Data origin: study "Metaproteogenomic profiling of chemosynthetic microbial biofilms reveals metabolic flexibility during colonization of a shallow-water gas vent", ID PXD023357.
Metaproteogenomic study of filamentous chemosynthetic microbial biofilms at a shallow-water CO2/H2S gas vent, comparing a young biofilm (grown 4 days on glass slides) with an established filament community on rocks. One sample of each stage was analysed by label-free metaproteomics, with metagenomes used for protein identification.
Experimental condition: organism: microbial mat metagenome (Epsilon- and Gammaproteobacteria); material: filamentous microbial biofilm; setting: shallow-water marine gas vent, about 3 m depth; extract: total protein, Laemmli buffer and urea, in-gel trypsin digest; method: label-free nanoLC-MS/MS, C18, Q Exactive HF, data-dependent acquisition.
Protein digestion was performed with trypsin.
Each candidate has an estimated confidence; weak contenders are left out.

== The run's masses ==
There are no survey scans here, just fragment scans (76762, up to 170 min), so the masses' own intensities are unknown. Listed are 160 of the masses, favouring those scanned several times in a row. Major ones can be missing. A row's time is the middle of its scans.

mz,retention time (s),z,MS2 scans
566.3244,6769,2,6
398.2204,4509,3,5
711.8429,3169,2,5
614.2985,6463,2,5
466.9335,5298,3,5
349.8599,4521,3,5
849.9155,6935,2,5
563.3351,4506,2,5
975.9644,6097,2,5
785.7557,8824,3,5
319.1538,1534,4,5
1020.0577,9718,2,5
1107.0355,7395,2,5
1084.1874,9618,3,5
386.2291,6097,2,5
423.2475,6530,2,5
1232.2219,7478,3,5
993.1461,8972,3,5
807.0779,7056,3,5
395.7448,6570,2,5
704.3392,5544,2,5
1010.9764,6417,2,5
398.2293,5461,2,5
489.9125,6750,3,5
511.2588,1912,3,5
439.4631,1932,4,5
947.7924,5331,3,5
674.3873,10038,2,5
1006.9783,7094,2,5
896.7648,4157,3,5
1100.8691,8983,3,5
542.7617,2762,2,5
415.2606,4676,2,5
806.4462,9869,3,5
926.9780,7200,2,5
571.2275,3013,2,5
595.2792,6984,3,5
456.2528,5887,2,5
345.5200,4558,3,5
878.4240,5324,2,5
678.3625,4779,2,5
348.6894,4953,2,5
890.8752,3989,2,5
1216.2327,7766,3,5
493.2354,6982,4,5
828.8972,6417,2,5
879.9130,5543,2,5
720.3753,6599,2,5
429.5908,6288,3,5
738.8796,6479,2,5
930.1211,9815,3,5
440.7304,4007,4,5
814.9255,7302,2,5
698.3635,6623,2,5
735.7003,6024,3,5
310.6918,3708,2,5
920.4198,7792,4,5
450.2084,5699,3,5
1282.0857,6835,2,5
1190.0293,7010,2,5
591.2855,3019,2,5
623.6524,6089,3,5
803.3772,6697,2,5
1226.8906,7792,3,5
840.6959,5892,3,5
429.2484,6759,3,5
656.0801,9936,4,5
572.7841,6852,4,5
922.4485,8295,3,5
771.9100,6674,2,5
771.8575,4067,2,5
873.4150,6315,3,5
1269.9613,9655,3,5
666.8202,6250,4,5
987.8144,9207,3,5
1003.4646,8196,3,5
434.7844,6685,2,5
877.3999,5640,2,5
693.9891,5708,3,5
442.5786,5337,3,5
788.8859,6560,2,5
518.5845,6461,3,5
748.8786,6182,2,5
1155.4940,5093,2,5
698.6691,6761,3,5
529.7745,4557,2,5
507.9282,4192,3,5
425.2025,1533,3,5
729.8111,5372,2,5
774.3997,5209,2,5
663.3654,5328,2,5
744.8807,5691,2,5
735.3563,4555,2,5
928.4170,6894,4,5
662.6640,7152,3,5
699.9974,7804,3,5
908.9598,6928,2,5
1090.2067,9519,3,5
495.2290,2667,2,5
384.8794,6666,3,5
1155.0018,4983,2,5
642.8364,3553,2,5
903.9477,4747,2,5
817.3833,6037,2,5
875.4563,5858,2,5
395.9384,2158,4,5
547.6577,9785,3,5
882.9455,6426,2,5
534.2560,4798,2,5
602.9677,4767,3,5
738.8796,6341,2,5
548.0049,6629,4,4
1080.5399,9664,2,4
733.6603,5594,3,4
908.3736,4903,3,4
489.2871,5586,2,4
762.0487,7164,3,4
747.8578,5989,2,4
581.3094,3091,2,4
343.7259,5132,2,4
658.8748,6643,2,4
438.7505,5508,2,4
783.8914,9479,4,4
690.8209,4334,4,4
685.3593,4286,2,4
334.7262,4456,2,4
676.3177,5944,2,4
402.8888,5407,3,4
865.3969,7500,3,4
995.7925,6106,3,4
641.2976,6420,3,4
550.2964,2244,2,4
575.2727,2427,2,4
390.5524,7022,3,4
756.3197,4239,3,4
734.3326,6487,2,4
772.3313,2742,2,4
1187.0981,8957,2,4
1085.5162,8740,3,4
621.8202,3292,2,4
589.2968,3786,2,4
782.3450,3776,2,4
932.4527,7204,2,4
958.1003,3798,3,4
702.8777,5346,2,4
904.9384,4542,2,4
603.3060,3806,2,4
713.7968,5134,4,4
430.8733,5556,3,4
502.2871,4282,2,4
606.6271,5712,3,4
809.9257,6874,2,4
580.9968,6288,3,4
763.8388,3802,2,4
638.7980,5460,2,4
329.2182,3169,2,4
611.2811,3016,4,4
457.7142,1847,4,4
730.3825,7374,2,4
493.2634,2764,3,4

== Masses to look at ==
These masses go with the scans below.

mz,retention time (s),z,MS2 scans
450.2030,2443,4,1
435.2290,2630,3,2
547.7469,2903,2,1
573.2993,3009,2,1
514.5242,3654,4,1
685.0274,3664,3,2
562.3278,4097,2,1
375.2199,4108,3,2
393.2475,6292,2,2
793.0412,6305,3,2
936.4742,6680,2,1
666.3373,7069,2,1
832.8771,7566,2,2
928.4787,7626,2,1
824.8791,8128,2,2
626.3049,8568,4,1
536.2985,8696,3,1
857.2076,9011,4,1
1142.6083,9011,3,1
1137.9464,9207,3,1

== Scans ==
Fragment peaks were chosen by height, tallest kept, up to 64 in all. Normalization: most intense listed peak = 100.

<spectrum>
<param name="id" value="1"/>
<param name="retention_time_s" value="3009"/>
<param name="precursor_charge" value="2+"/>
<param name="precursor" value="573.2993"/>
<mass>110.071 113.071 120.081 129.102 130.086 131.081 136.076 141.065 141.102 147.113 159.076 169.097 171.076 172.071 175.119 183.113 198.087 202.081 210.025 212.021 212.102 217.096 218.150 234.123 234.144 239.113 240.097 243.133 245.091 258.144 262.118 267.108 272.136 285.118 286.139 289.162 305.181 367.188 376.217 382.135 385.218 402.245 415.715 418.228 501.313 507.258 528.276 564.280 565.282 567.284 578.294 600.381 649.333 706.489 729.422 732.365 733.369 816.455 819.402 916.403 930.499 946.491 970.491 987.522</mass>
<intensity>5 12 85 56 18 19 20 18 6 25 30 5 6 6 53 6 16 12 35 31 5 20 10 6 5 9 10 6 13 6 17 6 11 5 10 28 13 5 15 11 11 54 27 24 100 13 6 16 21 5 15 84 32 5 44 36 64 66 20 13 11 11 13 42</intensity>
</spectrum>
Explained peaks:
mz,ion
175.119,y1 +R
289.162,y2 +N
402.245,y3 +L
501.313,y4 +V
600.381,y5 +V
729.422,y6 +E
816.455,y7 +S
930.499,y8 +N
987.522,y9 +G
159.076,b2 +GT
272.136,y2-NH3
385.218,y3-NH3
970.491,y9-NH3
141.065,b2-H2O
198.087,b3-H2O
131.081,a2
172.071,internal GN
202.081,internal NS
Peptide matches:
- GTGNSEVVLNR (confidence 0.99)

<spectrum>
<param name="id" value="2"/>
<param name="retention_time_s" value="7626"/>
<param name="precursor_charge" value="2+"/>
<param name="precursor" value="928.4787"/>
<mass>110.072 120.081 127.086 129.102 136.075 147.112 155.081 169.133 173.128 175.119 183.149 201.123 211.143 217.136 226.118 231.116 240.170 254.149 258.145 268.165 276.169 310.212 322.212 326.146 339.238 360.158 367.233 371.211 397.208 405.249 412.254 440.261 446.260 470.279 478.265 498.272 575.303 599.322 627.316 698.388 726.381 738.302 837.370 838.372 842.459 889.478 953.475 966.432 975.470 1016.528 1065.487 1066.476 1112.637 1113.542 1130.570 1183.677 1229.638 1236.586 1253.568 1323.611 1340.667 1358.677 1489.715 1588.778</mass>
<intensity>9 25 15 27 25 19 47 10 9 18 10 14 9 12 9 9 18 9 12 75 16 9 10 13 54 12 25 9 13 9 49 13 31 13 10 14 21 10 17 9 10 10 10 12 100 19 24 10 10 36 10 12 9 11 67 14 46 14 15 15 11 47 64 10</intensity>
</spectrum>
Explained peaks:
mz,ion
147.112,y1 +K
446.260,y4 +GIE
575.303,y5 +E
842.459,y8 +PGL
1016.528,y10 +SS
1130.570,y11 +N
1229.638,y12 +V
1358.677,y13 +E
1489.715,y14 +M
1588.778,y15 +V
155.081,b2 +GP
268.165,b3 +L
367.233,b4 +V
498.272,b5 +M
627.316,b6 +E
726.381,b7 +V
129.102,y1-H2O
258.145,y2-H2O
1113.542,y11-NH3
1340.667,y13-H2O
127.086,a2
240.170,a3
339.238,a4
470.279,a5
599.322,a6
698.388,a7
183.149,internal PL-CO
211.143,internal PL
231.116,internal VM
310.212,internal PLV
360.158,internal VME
397.208,internal PGLE
Peptide matches:
- GPLVMEVNSSPGLEGIEK (confidence 0.99)

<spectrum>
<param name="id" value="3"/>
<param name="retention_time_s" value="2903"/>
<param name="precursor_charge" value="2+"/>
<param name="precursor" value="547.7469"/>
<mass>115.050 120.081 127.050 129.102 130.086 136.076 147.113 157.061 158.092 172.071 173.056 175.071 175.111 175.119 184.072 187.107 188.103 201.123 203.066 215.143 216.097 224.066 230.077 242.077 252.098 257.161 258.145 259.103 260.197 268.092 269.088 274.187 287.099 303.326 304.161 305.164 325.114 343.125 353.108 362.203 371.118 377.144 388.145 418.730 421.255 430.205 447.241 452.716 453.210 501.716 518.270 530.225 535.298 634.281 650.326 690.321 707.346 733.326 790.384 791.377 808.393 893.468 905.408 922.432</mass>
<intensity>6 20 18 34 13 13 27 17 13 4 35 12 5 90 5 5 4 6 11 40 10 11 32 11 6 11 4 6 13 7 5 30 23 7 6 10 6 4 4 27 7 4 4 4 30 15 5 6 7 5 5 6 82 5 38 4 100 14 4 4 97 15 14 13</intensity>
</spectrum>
Explained peaks:
mz,ion
175.119,y1 +R
274.187,y2 +V
421.255,y3 +F
535.298,y4 +N
650.326,y5 +D
707.346,y6 +G
808.393,y7 +T
922.432,y8 +N
173.056,b2 +GN(deam)
287.099,b3 +N
388.145,b4 +T
158.092,y1-NH3
257.161,y2-NH3
518.270,y4-NH3
690.321,y6-NH3
790.384,y7-H2O
905.408,y8-NH3
452.716,y8-H2O++
453.210,y8-NH3++
269.088,b3-H2O
371.118,b4-NH3
259.103,a3
188.103,internal NT-CO
216.097,internal NT
230.077,internal N(deam)N
377.144,internal DNF
120.081,Imm-F
Peptide matches:
- GN(deam)NTGDNFVR (confidence 0.95)

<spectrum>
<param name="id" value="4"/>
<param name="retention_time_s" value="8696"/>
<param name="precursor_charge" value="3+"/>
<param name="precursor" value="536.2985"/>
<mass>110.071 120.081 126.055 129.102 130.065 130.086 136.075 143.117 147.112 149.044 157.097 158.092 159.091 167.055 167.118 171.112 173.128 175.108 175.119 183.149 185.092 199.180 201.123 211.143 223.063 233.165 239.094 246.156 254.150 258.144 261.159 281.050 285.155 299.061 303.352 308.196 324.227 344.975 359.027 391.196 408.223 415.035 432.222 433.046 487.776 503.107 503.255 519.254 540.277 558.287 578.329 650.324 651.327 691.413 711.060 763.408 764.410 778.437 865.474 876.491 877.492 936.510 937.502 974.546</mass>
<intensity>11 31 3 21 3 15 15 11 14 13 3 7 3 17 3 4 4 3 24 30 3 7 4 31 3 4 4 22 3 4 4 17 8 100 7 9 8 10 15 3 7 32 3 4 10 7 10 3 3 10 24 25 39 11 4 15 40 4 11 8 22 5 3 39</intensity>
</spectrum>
Explained peaks:
mz,ion
147.112,y1 +K
408.223,y3 +NF
261.159,y4++ +L
578.329,y5 +G
691.413,y6 +L
778.437,y7 +S
865.474,y8 +S
936.510,y9 +A
558.287,b6
129.102,y1-H2O
130.086,y1-NH3
391.196,y3-NH3
185.092,b2-H2O
540.277,b6-H2O
175.108,a2
120.081,Imm-F
Peptide matches:
- TTAVNALASSLGLNFK (confidence 0.99)

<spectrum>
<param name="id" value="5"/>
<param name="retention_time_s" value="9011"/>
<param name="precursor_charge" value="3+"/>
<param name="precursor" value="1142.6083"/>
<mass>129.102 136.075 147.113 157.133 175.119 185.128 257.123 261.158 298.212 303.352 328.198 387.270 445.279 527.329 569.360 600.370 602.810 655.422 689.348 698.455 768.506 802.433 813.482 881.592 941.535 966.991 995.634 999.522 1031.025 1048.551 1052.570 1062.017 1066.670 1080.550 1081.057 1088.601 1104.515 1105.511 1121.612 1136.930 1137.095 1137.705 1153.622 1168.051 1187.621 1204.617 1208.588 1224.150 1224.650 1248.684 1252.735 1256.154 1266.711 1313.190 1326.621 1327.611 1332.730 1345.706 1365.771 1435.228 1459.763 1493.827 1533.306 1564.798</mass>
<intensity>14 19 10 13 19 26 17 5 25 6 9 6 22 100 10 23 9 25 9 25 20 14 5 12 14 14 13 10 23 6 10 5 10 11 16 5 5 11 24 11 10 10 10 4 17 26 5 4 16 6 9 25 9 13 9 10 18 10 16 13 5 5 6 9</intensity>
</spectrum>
Explained peaks:
mz,ion
175.119,y1 +R
527.329,y5
655.422,y6 +K
768.506,y7 +L
881.592,y8 +L
995.634,y9 +N
1066.670,y10 +A
1137.705,y11 +A
569.360,y11++
1252.735,y12 +D
1136.930,precursor-NH3+++
257.123,internal AAN
Peptide matches:
- SIIFIDEIHTLVGAGATSGGSM(ox)DAANLLKPALAR (confidence 0.90)

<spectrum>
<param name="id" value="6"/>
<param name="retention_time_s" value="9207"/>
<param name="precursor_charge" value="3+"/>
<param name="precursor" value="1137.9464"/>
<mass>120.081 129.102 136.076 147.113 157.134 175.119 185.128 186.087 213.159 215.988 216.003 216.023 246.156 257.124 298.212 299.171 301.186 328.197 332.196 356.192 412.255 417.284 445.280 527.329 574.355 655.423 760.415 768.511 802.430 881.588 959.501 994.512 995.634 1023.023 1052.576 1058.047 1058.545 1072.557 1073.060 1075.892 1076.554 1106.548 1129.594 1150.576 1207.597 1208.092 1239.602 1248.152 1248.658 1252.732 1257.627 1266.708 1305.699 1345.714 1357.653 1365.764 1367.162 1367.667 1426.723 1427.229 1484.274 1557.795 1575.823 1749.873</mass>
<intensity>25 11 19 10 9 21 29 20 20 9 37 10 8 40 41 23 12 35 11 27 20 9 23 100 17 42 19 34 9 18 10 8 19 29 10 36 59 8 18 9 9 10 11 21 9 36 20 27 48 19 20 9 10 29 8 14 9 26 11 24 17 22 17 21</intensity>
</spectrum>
Explained peaks:
mz,ion
175.119,y1 +R
246.156,y2 +A
527.329,y5 +PAL
655.423,y6 +K
768.511,y7 +L
881.588,y8 +L
995.634,y9 +N
1252.732,y12 +DAA
574.355,b5
1208.092,b25++
1365.764,y13-H2O
186.087,internal GAG
257.124,internal AAN
299.171,internal ANL
412.255,internal ANLL
120.081,Imm-F
Peptide matches:
- SIIFIDEIHTLVGAGATSGGSMDAANLLKPALAR as its M+2 isotope (confidence 0.90)

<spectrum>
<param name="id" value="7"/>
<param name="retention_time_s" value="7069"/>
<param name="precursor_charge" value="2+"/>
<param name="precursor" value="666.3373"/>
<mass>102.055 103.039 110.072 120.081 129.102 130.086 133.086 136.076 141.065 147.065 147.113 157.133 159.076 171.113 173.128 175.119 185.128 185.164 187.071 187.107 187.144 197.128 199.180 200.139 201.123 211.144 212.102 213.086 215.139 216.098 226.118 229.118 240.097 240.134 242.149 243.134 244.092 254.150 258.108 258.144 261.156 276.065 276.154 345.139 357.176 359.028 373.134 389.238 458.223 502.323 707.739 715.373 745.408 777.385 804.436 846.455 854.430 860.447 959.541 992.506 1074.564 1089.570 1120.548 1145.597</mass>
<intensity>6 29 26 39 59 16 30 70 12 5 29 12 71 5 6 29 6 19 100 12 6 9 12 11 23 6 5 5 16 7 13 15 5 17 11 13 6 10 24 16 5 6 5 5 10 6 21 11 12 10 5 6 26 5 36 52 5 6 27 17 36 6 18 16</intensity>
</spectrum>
Explained peaks:
mz,ion
147.113,y1 +K
276.154,y2 +E
389.238,y3 +L
502.323,y4 +L
745.408,y6 +NE
846.455,y7 +T
959.541,y8 +L
1074.564,y9 +D
1145.597,y10 +A
187.071,b2 +DA
258.108,b3 +A
373.134,b4 +D
129.102,y1-H2O
130.086,y1-NH3
258.144,y2-H2O
240.097,b3-H2O
159.076,a2
345.139,a4
187.144,internal LT-CO
197.128,internal LT-H2O
201.123,internal DL-CO
215.139,internal LT
216.098,internal TN
229.118,internal DL
243.134,internal EL
244.092,internal NE
357.176,internal NEL
458.223,internal LTNE
102.055,Imm-E
Peptide matches:
- DAADLTNELLEK (confidence 0.99)

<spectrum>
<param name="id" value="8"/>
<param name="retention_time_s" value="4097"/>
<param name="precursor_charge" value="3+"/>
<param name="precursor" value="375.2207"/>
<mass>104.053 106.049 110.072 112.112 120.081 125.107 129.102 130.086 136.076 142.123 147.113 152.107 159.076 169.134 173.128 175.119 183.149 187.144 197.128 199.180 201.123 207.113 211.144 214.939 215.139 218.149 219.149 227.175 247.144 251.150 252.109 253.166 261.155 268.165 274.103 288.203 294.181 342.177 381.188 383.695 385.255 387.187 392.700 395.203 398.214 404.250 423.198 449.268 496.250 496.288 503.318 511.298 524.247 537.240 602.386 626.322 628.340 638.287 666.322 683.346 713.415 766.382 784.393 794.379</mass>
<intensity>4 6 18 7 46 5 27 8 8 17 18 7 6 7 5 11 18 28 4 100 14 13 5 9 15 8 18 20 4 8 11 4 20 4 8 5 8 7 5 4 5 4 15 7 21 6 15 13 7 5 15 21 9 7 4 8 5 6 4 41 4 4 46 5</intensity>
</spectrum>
Explained peaks:
mz,ion
147.113,y1 +K
261.155,y2 +N
398.214,y3 +H
511.298,y4 +L
626.322,y5 +D
683.346,y6 +G
342.177,y6++
784.393,y7 +T
392.700,y7++
227.175,b2 +LI
129.102,y1-H2O
130.086,y1-NH3
381.188,y3-NH3
666.322,y6-NH3
766.382,y7-H2O
383.695,y7-H2O++
199.180,a2
159.076,internal TG
187.144,internal LT-CO
197.128,internal LT-H2O
215.139,internal LT
251.150,internal LH
252.109,internal HN
274.103,internal TGD
387.187,internal LTGD
423.198,internal GDLH
110.072,Imm-H
Peptide matches:
- LILTGDLHNK (confidence 0.99)

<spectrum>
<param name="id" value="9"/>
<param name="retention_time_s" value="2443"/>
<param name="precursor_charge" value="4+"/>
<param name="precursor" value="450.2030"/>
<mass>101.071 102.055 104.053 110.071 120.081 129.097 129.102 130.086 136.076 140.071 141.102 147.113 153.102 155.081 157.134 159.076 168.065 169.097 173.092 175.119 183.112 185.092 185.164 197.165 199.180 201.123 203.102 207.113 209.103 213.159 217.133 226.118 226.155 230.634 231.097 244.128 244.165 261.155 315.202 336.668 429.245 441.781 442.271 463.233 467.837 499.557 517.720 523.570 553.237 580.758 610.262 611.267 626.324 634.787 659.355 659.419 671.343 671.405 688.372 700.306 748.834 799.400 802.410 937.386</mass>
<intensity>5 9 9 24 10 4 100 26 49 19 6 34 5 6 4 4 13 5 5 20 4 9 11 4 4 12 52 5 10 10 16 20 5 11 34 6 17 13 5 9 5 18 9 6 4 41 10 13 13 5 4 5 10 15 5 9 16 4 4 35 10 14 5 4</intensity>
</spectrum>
Explained peaks: nothing assigned
Peptide matches: none found

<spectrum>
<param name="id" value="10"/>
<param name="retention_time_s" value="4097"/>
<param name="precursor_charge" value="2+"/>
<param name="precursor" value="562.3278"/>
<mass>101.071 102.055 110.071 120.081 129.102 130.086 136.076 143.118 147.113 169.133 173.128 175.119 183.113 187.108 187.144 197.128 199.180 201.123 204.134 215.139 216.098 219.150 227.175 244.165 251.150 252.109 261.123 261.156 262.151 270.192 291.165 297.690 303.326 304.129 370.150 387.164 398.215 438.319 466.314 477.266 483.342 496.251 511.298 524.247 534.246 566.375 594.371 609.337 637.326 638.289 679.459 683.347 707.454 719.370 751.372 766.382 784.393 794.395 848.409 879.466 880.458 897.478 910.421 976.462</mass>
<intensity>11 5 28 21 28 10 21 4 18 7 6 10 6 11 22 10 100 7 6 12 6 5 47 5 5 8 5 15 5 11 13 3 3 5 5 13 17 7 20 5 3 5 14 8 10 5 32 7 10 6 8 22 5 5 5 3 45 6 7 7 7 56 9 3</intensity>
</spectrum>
Same neutral mass as scan 8, in a different charge state and at about the same time. The peaks in common include scan 8's b2, y1, y2, y3, y4, y6 and y7.
Explained peaks:
mz,ion
147.113,y1 +K
261.156,y2 +N
398.215,y3 +H
511.298,y4 +L
683.347,y6 +GD
784.393,y7 +T
897.478,y8 +L
227.175,b2 +LI
129.102,y1-H2O
130.086,y1-NH3
766.382,y7-H2O
879.466,y8-H2O
880.458,y8-NH3
199.180,a2
187.144,internal LT-CO
197.128,internal LT-H2O
215.139,internal LT
251.150,internal LH
252.109,internal HN
110.071,Imm-H
Peptide matches:
- LILTGDLHNK (confidence 0.99)

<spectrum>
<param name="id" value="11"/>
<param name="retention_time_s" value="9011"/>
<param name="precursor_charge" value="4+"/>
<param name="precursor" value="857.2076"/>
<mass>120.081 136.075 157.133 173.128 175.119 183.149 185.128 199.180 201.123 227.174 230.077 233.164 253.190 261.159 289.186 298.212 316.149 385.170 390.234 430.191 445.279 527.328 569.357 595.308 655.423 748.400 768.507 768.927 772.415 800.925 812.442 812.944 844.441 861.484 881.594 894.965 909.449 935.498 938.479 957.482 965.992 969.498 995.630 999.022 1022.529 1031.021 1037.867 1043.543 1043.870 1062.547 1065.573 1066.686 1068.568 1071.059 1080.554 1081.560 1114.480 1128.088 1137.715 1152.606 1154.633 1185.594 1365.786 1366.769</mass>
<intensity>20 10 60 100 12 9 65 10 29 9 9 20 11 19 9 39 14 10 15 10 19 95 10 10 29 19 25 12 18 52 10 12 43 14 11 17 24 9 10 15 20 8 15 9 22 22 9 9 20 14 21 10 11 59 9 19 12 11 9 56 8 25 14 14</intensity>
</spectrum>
The same neutral mass as scan 5, in a different charge state and at about the same time. Shared peaks include that scan's y1, y5, y6, y7, y8, y9, y11 and y11++.
Explained peaks:
mz,ion
175.119,y1 +R
527.328,y5
655.423,y6 +K
768.507,y7 +L
881.594,y8 +L
995.630,y9 +N
1137.715,y11 +AA
569.357,y11++
772.415,y15++
800.925,y16++ +G
844.441,y17++ +S
894.965,y18++ +T
201.123,b2 +SI
1068.568,b9
768.927,y16-CH4SO++
812.442,y17-CH4SO++
173.128,a2
120.081,Imm-F
812.944,y17-CH4SO++ isotope
Peptide matches:
- SIIFIDEIHTLVGAGATSGGSM(ox)DAANLLKPALAR (confidence 0.90)

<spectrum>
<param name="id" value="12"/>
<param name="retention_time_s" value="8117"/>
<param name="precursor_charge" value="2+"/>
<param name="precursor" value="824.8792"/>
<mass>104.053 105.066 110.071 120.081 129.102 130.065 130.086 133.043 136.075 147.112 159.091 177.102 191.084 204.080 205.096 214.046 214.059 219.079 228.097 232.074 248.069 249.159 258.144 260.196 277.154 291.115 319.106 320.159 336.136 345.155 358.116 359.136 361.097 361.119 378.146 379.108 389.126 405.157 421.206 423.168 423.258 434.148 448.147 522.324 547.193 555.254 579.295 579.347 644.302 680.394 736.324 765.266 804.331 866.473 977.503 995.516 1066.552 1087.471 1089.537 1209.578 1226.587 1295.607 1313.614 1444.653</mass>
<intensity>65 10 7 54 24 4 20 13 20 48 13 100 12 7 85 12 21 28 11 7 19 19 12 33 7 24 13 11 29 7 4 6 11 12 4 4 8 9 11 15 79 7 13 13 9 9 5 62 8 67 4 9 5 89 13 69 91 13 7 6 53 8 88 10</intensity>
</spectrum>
Explained peaks:
mz,ion
147.112,y1 +K
260.196,y2 +I
423.258,y3 +Y
522.324,y4 +V
579.347,y5 +G
680.394,y6 +T
866.473,y7 +W
995.516,y8 +E
1066.552,y9 +A
1226.587,y10 +C(cam)
1313.614,y11 +S
1444.653,y12 +M
205.096,b2 +GF
336.136,b3 +M
423.168,b4 +S
129.102,y1-H2O
130.086,y1-NH3
977.503,y8-H2O
1295.607,y11-H2O
405.157,b4-H2O
765.266,b7-H2O
177.102,a2
191.084,internal MS-CO
204.080,internal C(cam)A-CO
219.079,internal MS
232.074,internal C(cam)A
248.069,internal SC(cam)
249.159,internal YI-CO
258.144,internal TGV
277.154,internal YI
319.106,internal SC(cam)A
320.159,internal GVY
345.155,internal WTG
361.097,internal MSC(cam)-H2O
361.119,internal C(cam)AE
379.108,internal MSC(cam)
421.206,internal TGVY
448.147,internal SC(cam)AE
547.193,internal C(cam)AEW
104.053,Imm-M
120.081,Imm-F
133.043,Imm-C(cam)
136.075,Imm-Y
159.091,Imm-W
Peptide matches:
- GFMSC(cam)AEWTGVYIK (confidence 0.99)

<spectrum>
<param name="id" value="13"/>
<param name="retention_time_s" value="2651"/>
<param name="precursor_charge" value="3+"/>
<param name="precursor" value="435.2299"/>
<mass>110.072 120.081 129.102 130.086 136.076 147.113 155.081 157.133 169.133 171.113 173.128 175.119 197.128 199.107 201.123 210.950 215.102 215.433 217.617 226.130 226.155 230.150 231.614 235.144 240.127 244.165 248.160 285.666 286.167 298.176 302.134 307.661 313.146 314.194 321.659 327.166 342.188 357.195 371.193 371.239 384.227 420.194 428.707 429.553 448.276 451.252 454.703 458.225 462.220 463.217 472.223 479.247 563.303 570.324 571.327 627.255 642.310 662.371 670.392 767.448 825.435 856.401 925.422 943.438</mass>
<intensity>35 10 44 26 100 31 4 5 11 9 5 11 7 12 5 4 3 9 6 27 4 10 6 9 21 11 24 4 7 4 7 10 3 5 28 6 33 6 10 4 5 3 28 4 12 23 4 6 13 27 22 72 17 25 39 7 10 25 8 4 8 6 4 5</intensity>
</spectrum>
Explained peaks: nothing assigned
Peptide matches: no confident match

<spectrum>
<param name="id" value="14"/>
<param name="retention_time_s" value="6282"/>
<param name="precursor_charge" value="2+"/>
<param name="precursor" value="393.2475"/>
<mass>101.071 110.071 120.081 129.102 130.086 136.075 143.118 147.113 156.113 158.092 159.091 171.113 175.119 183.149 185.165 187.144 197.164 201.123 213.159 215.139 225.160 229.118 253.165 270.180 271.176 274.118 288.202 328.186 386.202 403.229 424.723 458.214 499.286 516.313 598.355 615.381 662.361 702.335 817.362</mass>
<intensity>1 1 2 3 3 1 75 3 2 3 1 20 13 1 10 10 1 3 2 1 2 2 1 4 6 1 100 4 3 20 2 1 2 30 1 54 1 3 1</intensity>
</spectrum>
Explained peaks: nothing assigned
Peptide matches: unknown

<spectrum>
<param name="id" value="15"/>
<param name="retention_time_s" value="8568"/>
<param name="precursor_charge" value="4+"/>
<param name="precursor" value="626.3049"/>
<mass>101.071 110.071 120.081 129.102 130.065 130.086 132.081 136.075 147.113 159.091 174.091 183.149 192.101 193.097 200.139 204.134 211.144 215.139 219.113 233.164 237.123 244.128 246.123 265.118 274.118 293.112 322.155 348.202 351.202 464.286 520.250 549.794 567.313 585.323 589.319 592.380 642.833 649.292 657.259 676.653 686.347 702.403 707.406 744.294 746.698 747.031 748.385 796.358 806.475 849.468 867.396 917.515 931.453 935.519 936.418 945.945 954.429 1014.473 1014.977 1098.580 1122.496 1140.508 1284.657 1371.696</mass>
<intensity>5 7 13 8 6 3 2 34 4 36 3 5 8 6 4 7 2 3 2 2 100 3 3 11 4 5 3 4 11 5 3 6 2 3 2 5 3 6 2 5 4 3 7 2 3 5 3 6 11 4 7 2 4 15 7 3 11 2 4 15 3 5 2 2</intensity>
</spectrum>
Explained peaks:
mz,ion
147.113,y1 +K
204.134,y2 +G
351.202,y3 +F
464.286,y4 +I
592.380,y5 +K
707.406,y6 +D
806.475,y7 +V
935.519,y8 +E
1098.580,y9 +Y
549.794,y9++
1284.657,y10 +W
642.833,y10++
1371.696,y11 +S
686.347,y11++
945.945,y16++
1014.473,y17++ +H
676.653,y17+++
746.698,y19+++ +PL
265.118,b2 +TY
129.102,y1-H2O
130.086,y1-NH3
917.515,y8-H2O
237.123,a2
183.149,internal PL-CO
211.144,internal PL
219.113,internal FA
244.128,internal DK
246.123,internal SW-CO
274.118,internal SW
293.112,internal YE
348.202,internal PLH
520.250,internal PLHGD
649.292,internal PLHGDE
110.071,Imm-H
120.081,Imm-F
136.075,Imm-Y
159.091,Imm-W
747.031,y19+++ isotope
1014.977,y17++ isotope
Peptide matches:
- TYPLHGDEFASWYEVDKIFGK (confidence 0.99)

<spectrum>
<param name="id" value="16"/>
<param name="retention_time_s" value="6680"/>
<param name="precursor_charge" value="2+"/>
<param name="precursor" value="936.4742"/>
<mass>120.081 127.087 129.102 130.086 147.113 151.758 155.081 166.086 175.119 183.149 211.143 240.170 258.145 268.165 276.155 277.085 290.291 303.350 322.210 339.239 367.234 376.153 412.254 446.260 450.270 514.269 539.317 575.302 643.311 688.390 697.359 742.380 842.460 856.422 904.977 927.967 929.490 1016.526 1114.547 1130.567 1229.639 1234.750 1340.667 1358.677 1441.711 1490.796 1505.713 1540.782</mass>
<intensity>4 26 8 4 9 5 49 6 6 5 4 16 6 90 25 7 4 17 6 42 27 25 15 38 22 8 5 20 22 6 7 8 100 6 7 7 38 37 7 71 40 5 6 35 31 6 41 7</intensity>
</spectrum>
Compared with scan 2, the neutral mass is about 15.99 Da heavier. Shared peaks include scan 2's y1, y4, y5, y8, y10, y11, y12 and y13. Shifted by that mass: scan 2's b5 to 514.269, b6 to 643.311, b7 to 742.380, y14 to 1505.713.
Explained peaks:
mz,ion
147.113,y1 +K
276.155,y2 +E
446.260,y4 +GI
575.302,y5 +E
688.390,y6 +L
842.460,y8 +PG
929.490,y9 +S
1016.526,y10 +S
1130.567,y11 +N
1229.639,y12 +V
1358.677,y13 +E
1505.713,y14 +M(ox)
155.081,b2 +GP
268.165,b3 +L
367.234,b4 +V
514.269,b5 +M(ox)
643.311,b6 +E
742.380,b7 +V
856.422,b8 +N
129.102,y1-H2O
130.086,y1-NH3
258.145,y2-H2O
1340.667,y13-H2O
1441.711,y14-CH4SO
1540.782,y15-CH4SO
450.270,b5-CH4SO
127.087,a2
240.170,a3
339.239,a4
927.967,precursor-NH3++
183.149,internal PL-CO
211.143,internal PL
277.085,internal M(ox)E
376.153,internal VM(ox)E
Peptide matches:
- GPLVM(ox)EVNSSPGLEGIEK (confidence 0.99)

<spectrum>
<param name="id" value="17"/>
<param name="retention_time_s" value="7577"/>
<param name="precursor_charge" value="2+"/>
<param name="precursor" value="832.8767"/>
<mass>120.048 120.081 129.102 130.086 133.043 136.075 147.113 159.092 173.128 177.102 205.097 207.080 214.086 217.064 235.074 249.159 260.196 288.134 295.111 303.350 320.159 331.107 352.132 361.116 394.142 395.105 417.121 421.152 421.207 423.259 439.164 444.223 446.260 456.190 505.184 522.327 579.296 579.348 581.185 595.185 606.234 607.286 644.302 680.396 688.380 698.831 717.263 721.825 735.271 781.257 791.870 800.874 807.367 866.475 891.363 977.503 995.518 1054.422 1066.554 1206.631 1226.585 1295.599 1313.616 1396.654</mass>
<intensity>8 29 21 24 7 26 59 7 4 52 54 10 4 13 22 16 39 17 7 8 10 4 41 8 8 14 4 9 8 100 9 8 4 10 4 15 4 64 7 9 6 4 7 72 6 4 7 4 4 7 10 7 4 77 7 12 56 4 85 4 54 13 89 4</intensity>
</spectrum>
Relative to scan 12, this peptide measures about 16.00 Da heavier. Shared peaks include scan 12's y4, y5, y6, y7, y8, y9, y10 and y11. Shifted by that mass: that scan's b3 to 352.132, b4 to 439.164.
Explained peaks:
mz,ion
147.113,y1 +K
260.196,y2 +I
423.259,y3 +Y
522.327,y4 +V
579.348,y5 +G
680.396,y6 +T
866.475,y7 +W
995.518,y8 +E
1066.554,y9 +A
1226.585,y10 +C(cam)
1313.616,y11 +S
205.097,b2 +GF
352.132,b3 +M(ox)
439.164,b4 +S
129.102,y1-H2O
130.086,y1-NH3
977.503,y8-H2O
1295.599,y11-H2O
1396.654,y12-CH4SO
721.825,y12-H2O++
288.134,b3-CH4SO
421.152,b4-H2O
581.185,b5-H2O
606.234,b6-CH4SO
735.271,b7-CH4SO
781.257,b7-H2O
177.102,a2
800.874,precursor-CH4SO++
207.080,internal M(ox)S-CO
217.064,internal M(ox)S-H2O
235.074,internal M(ox)S
295.111,internal FM(ox)
320.159,internal GVY
361.116,internal C(cam)AE
395.105,internal M(ox)SC(cam)
421.207,internal TGVY
444.223,internal WTGV
120.081,Imm-F
133.043,Imm-C(cam)
136.075,Imm-Y
159.092,Imm-W
Peptide matches:
- GFM(ox)SC(cam)AEWTGVYIK (confidence 0.99)

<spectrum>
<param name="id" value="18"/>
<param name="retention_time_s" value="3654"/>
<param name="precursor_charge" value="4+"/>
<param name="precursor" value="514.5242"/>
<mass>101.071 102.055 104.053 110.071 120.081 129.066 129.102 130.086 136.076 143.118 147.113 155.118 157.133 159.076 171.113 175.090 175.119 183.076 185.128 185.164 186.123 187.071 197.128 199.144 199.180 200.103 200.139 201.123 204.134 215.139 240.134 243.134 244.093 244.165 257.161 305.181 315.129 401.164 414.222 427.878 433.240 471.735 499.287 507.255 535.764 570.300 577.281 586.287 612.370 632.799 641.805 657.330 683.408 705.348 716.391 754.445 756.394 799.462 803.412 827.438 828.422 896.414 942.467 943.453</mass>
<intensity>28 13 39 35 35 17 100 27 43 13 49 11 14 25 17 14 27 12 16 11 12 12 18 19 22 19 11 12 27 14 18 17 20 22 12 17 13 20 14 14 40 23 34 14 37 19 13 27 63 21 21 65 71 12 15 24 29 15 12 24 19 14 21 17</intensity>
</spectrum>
Explained peaks:
mz,ion
147.113,y1 +K
204.134,y2 +G
305.181,y3 +T
433.240,y5 +GA
570.300,y6 +H
657.330,y7 +S
756.394,y8 +V
827.438,y9 +A
414.222,y9++
942.467,y10 +D
471.735,y10++
507.255,y11++ +A
535.764,y12++ +G
586.287,y13++ +T
257.161,b2 +KQ
499.287,b4 +IE
612.370,b5 +I
683.408,b6 +A
754.445,b7 +A
129.102,y1-H2O
130.086,y1-NH3
186.123,y2-H2O
577.281,y13-H2O++
641.805,y14-NH3++
240.134,b2-NH3
120.081,b2-H2O++
129.066,internal GA
143.118,internal AV-CO
157.133,internal IA-CO
159.076,internal TG
171.113,internal AV
185.128,internal IA
187.071,internal AD
200.103,internal AQ
215.139,internal IE-CO
243.134,internal IE
244.093,internal GAD
315.129,internal GADA
101.071,Imm-Q
102.055,Imm-E
110.071,Imm-H
Peptide matches:
- KQIEIAAQTGADAVSHGATGK as its M+2 isotope (confidence 0.99)

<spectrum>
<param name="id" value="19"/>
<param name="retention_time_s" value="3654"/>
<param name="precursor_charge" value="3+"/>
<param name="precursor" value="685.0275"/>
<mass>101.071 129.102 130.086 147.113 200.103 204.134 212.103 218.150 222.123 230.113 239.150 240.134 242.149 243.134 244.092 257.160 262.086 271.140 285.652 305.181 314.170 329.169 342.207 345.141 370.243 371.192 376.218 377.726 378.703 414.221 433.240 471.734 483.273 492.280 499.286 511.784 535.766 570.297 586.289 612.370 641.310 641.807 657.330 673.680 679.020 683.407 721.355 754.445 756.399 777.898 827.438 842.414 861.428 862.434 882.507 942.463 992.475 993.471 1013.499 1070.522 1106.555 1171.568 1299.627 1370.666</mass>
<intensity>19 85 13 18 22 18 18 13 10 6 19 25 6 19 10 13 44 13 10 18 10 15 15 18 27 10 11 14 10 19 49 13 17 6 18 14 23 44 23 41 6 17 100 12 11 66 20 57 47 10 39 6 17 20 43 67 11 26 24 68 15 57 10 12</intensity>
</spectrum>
Explained peaks:
mz,ion
147.113,y1 +K
204.134,y2 +G
305.181,y3 +T
376.218,y4 +A
433.240,y5 +G
570.297,y6 +H
285.652,y6++
657.330,y7 +S
329.169,y7++
756.399,y8 +V
378.703,y8++
827.438,y9 +A
414.221,y9++
942.463,y10 +D
471.734,y10++
1013.499,y11 +A
1070.522,y12 +G
535.766,y12++
1171.568,y13 +T
586.289,y13++
1299.627,y14 +Q
1370.666,y15 +A
721.355,y16++ +A
777.898,y17++ +I
842.414,y18++ +E
257.160,b2 +KQ
370.243,b3 +I
499.286,b4 +E
612.370,b5 +I
683.407,b6 +A
342.207,b6++
754.445,b7 +A
377.726,b7++
882.507,b8 +Q
492.280,b9++ +T
129.102,y1-H2O
130.086,y1-NH3
641.310,y14-H2O++
641.807,y14-NH3++
239.150,b2-H2O
240.134,b2-NH3
483.273,b9-H2O++
511.784,b10-H2O++
679.020,precursor-H2O+++
200.103,internal AQ
212.103,internal QT-H2O
230.113,internal QT
242.149,internal QI
243.134,internal IE
244.092,internal GAD
271.140,internal AAQ
314.170,internal EIA
345.141,internal TGAD
371.192,internal QIE
101.071,Imm-Q
Peptide matches:
- KQIEIAAQTGADAVSHGATGK (confidence 0.99)

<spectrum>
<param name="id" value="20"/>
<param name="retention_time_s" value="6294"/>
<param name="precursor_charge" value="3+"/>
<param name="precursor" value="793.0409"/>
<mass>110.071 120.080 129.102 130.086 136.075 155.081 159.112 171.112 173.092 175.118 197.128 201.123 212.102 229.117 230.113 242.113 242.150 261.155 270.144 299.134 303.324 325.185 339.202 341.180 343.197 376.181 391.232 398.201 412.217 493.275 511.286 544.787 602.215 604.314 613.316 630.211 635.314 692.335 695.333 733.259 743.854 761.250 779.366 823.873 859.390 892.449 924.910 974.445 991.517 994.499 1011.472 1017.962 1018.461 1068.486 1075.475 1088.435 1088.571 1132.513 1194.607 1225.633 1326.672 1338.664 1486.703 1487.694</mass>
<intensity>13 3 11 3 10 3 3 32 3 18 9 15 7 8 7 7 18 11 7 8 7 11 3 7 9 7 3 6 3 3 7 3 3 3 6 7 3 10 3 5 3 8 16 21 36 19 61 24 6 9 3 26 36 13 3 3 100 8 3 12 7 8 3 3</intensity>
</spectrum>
Explained peaks:
mz,ion
175.118,y1 +R
635.314,y5
692.335,y6 +G
779.366,y7 +S
892.449,y8 +L
991.517,y9 +V
1088.571,y10 +P
544.787,y10++
1225.633,y11 +H
613.316,y11++
1326.672,y12 +T
1486.703,y13 +C(cam)
743.854,y13++
823.873,y14++ +C(cam)
859.390,y15++ +A
924.910,y16++ +M
974.445,y17++ +V
1017.962,y18++ +S
1068.486,y19++ +T
1132.513,y21++ +GA
171.112,b2 +LG
242.150,b3 +A
343.197,b4 +T
604.314,y11-H2O++
325.185,b4-H2O
412.217,b5-H2O
511.286,b6-H2O
155.081,internal GP
173.092,internal AT
197.128,internal PV
201.123,internal LS
212.102,internal GAT-H2O
230.113,internal GAT
242.113,internal SGP
110.071,Imm-H
136.075,Imm-Y
1018.461,y18++ isotope
1487.694,y13 isotope
Peptide matches:
- LGATSVMAC(cam)C(cam)THPVLSGPAYER (confidence 0.99)

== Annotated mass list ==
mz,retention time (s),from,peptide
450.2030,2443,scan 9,no label
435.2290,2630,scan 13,no label
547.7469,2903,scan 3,GN(deam)NTGDNFVR
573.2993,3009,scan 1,GTGNSEVVLNR
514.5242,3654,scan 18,KQIEIAAQTGADAVSHGATGK as its M+2 isotope
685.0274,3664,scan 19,KQIEIAAQTGADAVSHGATGK
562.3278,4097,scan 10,LILTGDLHNK
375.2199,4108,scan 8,LILTGDLHNK
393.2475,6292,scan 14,no label
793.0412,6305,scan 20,LGATSVMAC(cam)C(cam)THPVLSGPAYER
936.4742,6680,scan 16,GPLVM(ox)EVNSSPGLEGIEK
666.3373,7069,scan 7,DAADLTNELLEK
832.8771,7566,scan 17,GFM(ox)SC(cam)AEWTGVYIK
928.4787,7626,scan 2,GPLVMEVNSSPGLEGIEK
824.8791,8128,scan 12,GFMSC(cam)AEWTGVYIK
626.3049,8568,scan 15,TYPLHGDEFASWYEVDKIFGK
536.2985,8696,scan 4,TTAVNALASSLGLNFK
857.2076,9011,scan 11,SIIFIDEIHTLVGAGATSGGSM(ox)DAANLLKPALAR
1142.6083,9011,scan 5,SIIFIDEIHTLVGAGATSGGSM(ox)DAANLLKPALAR
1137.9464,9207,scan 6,SIIFIDEIHTLVGAGATSGGSMDAANLLKPALAR as its M+2 isotope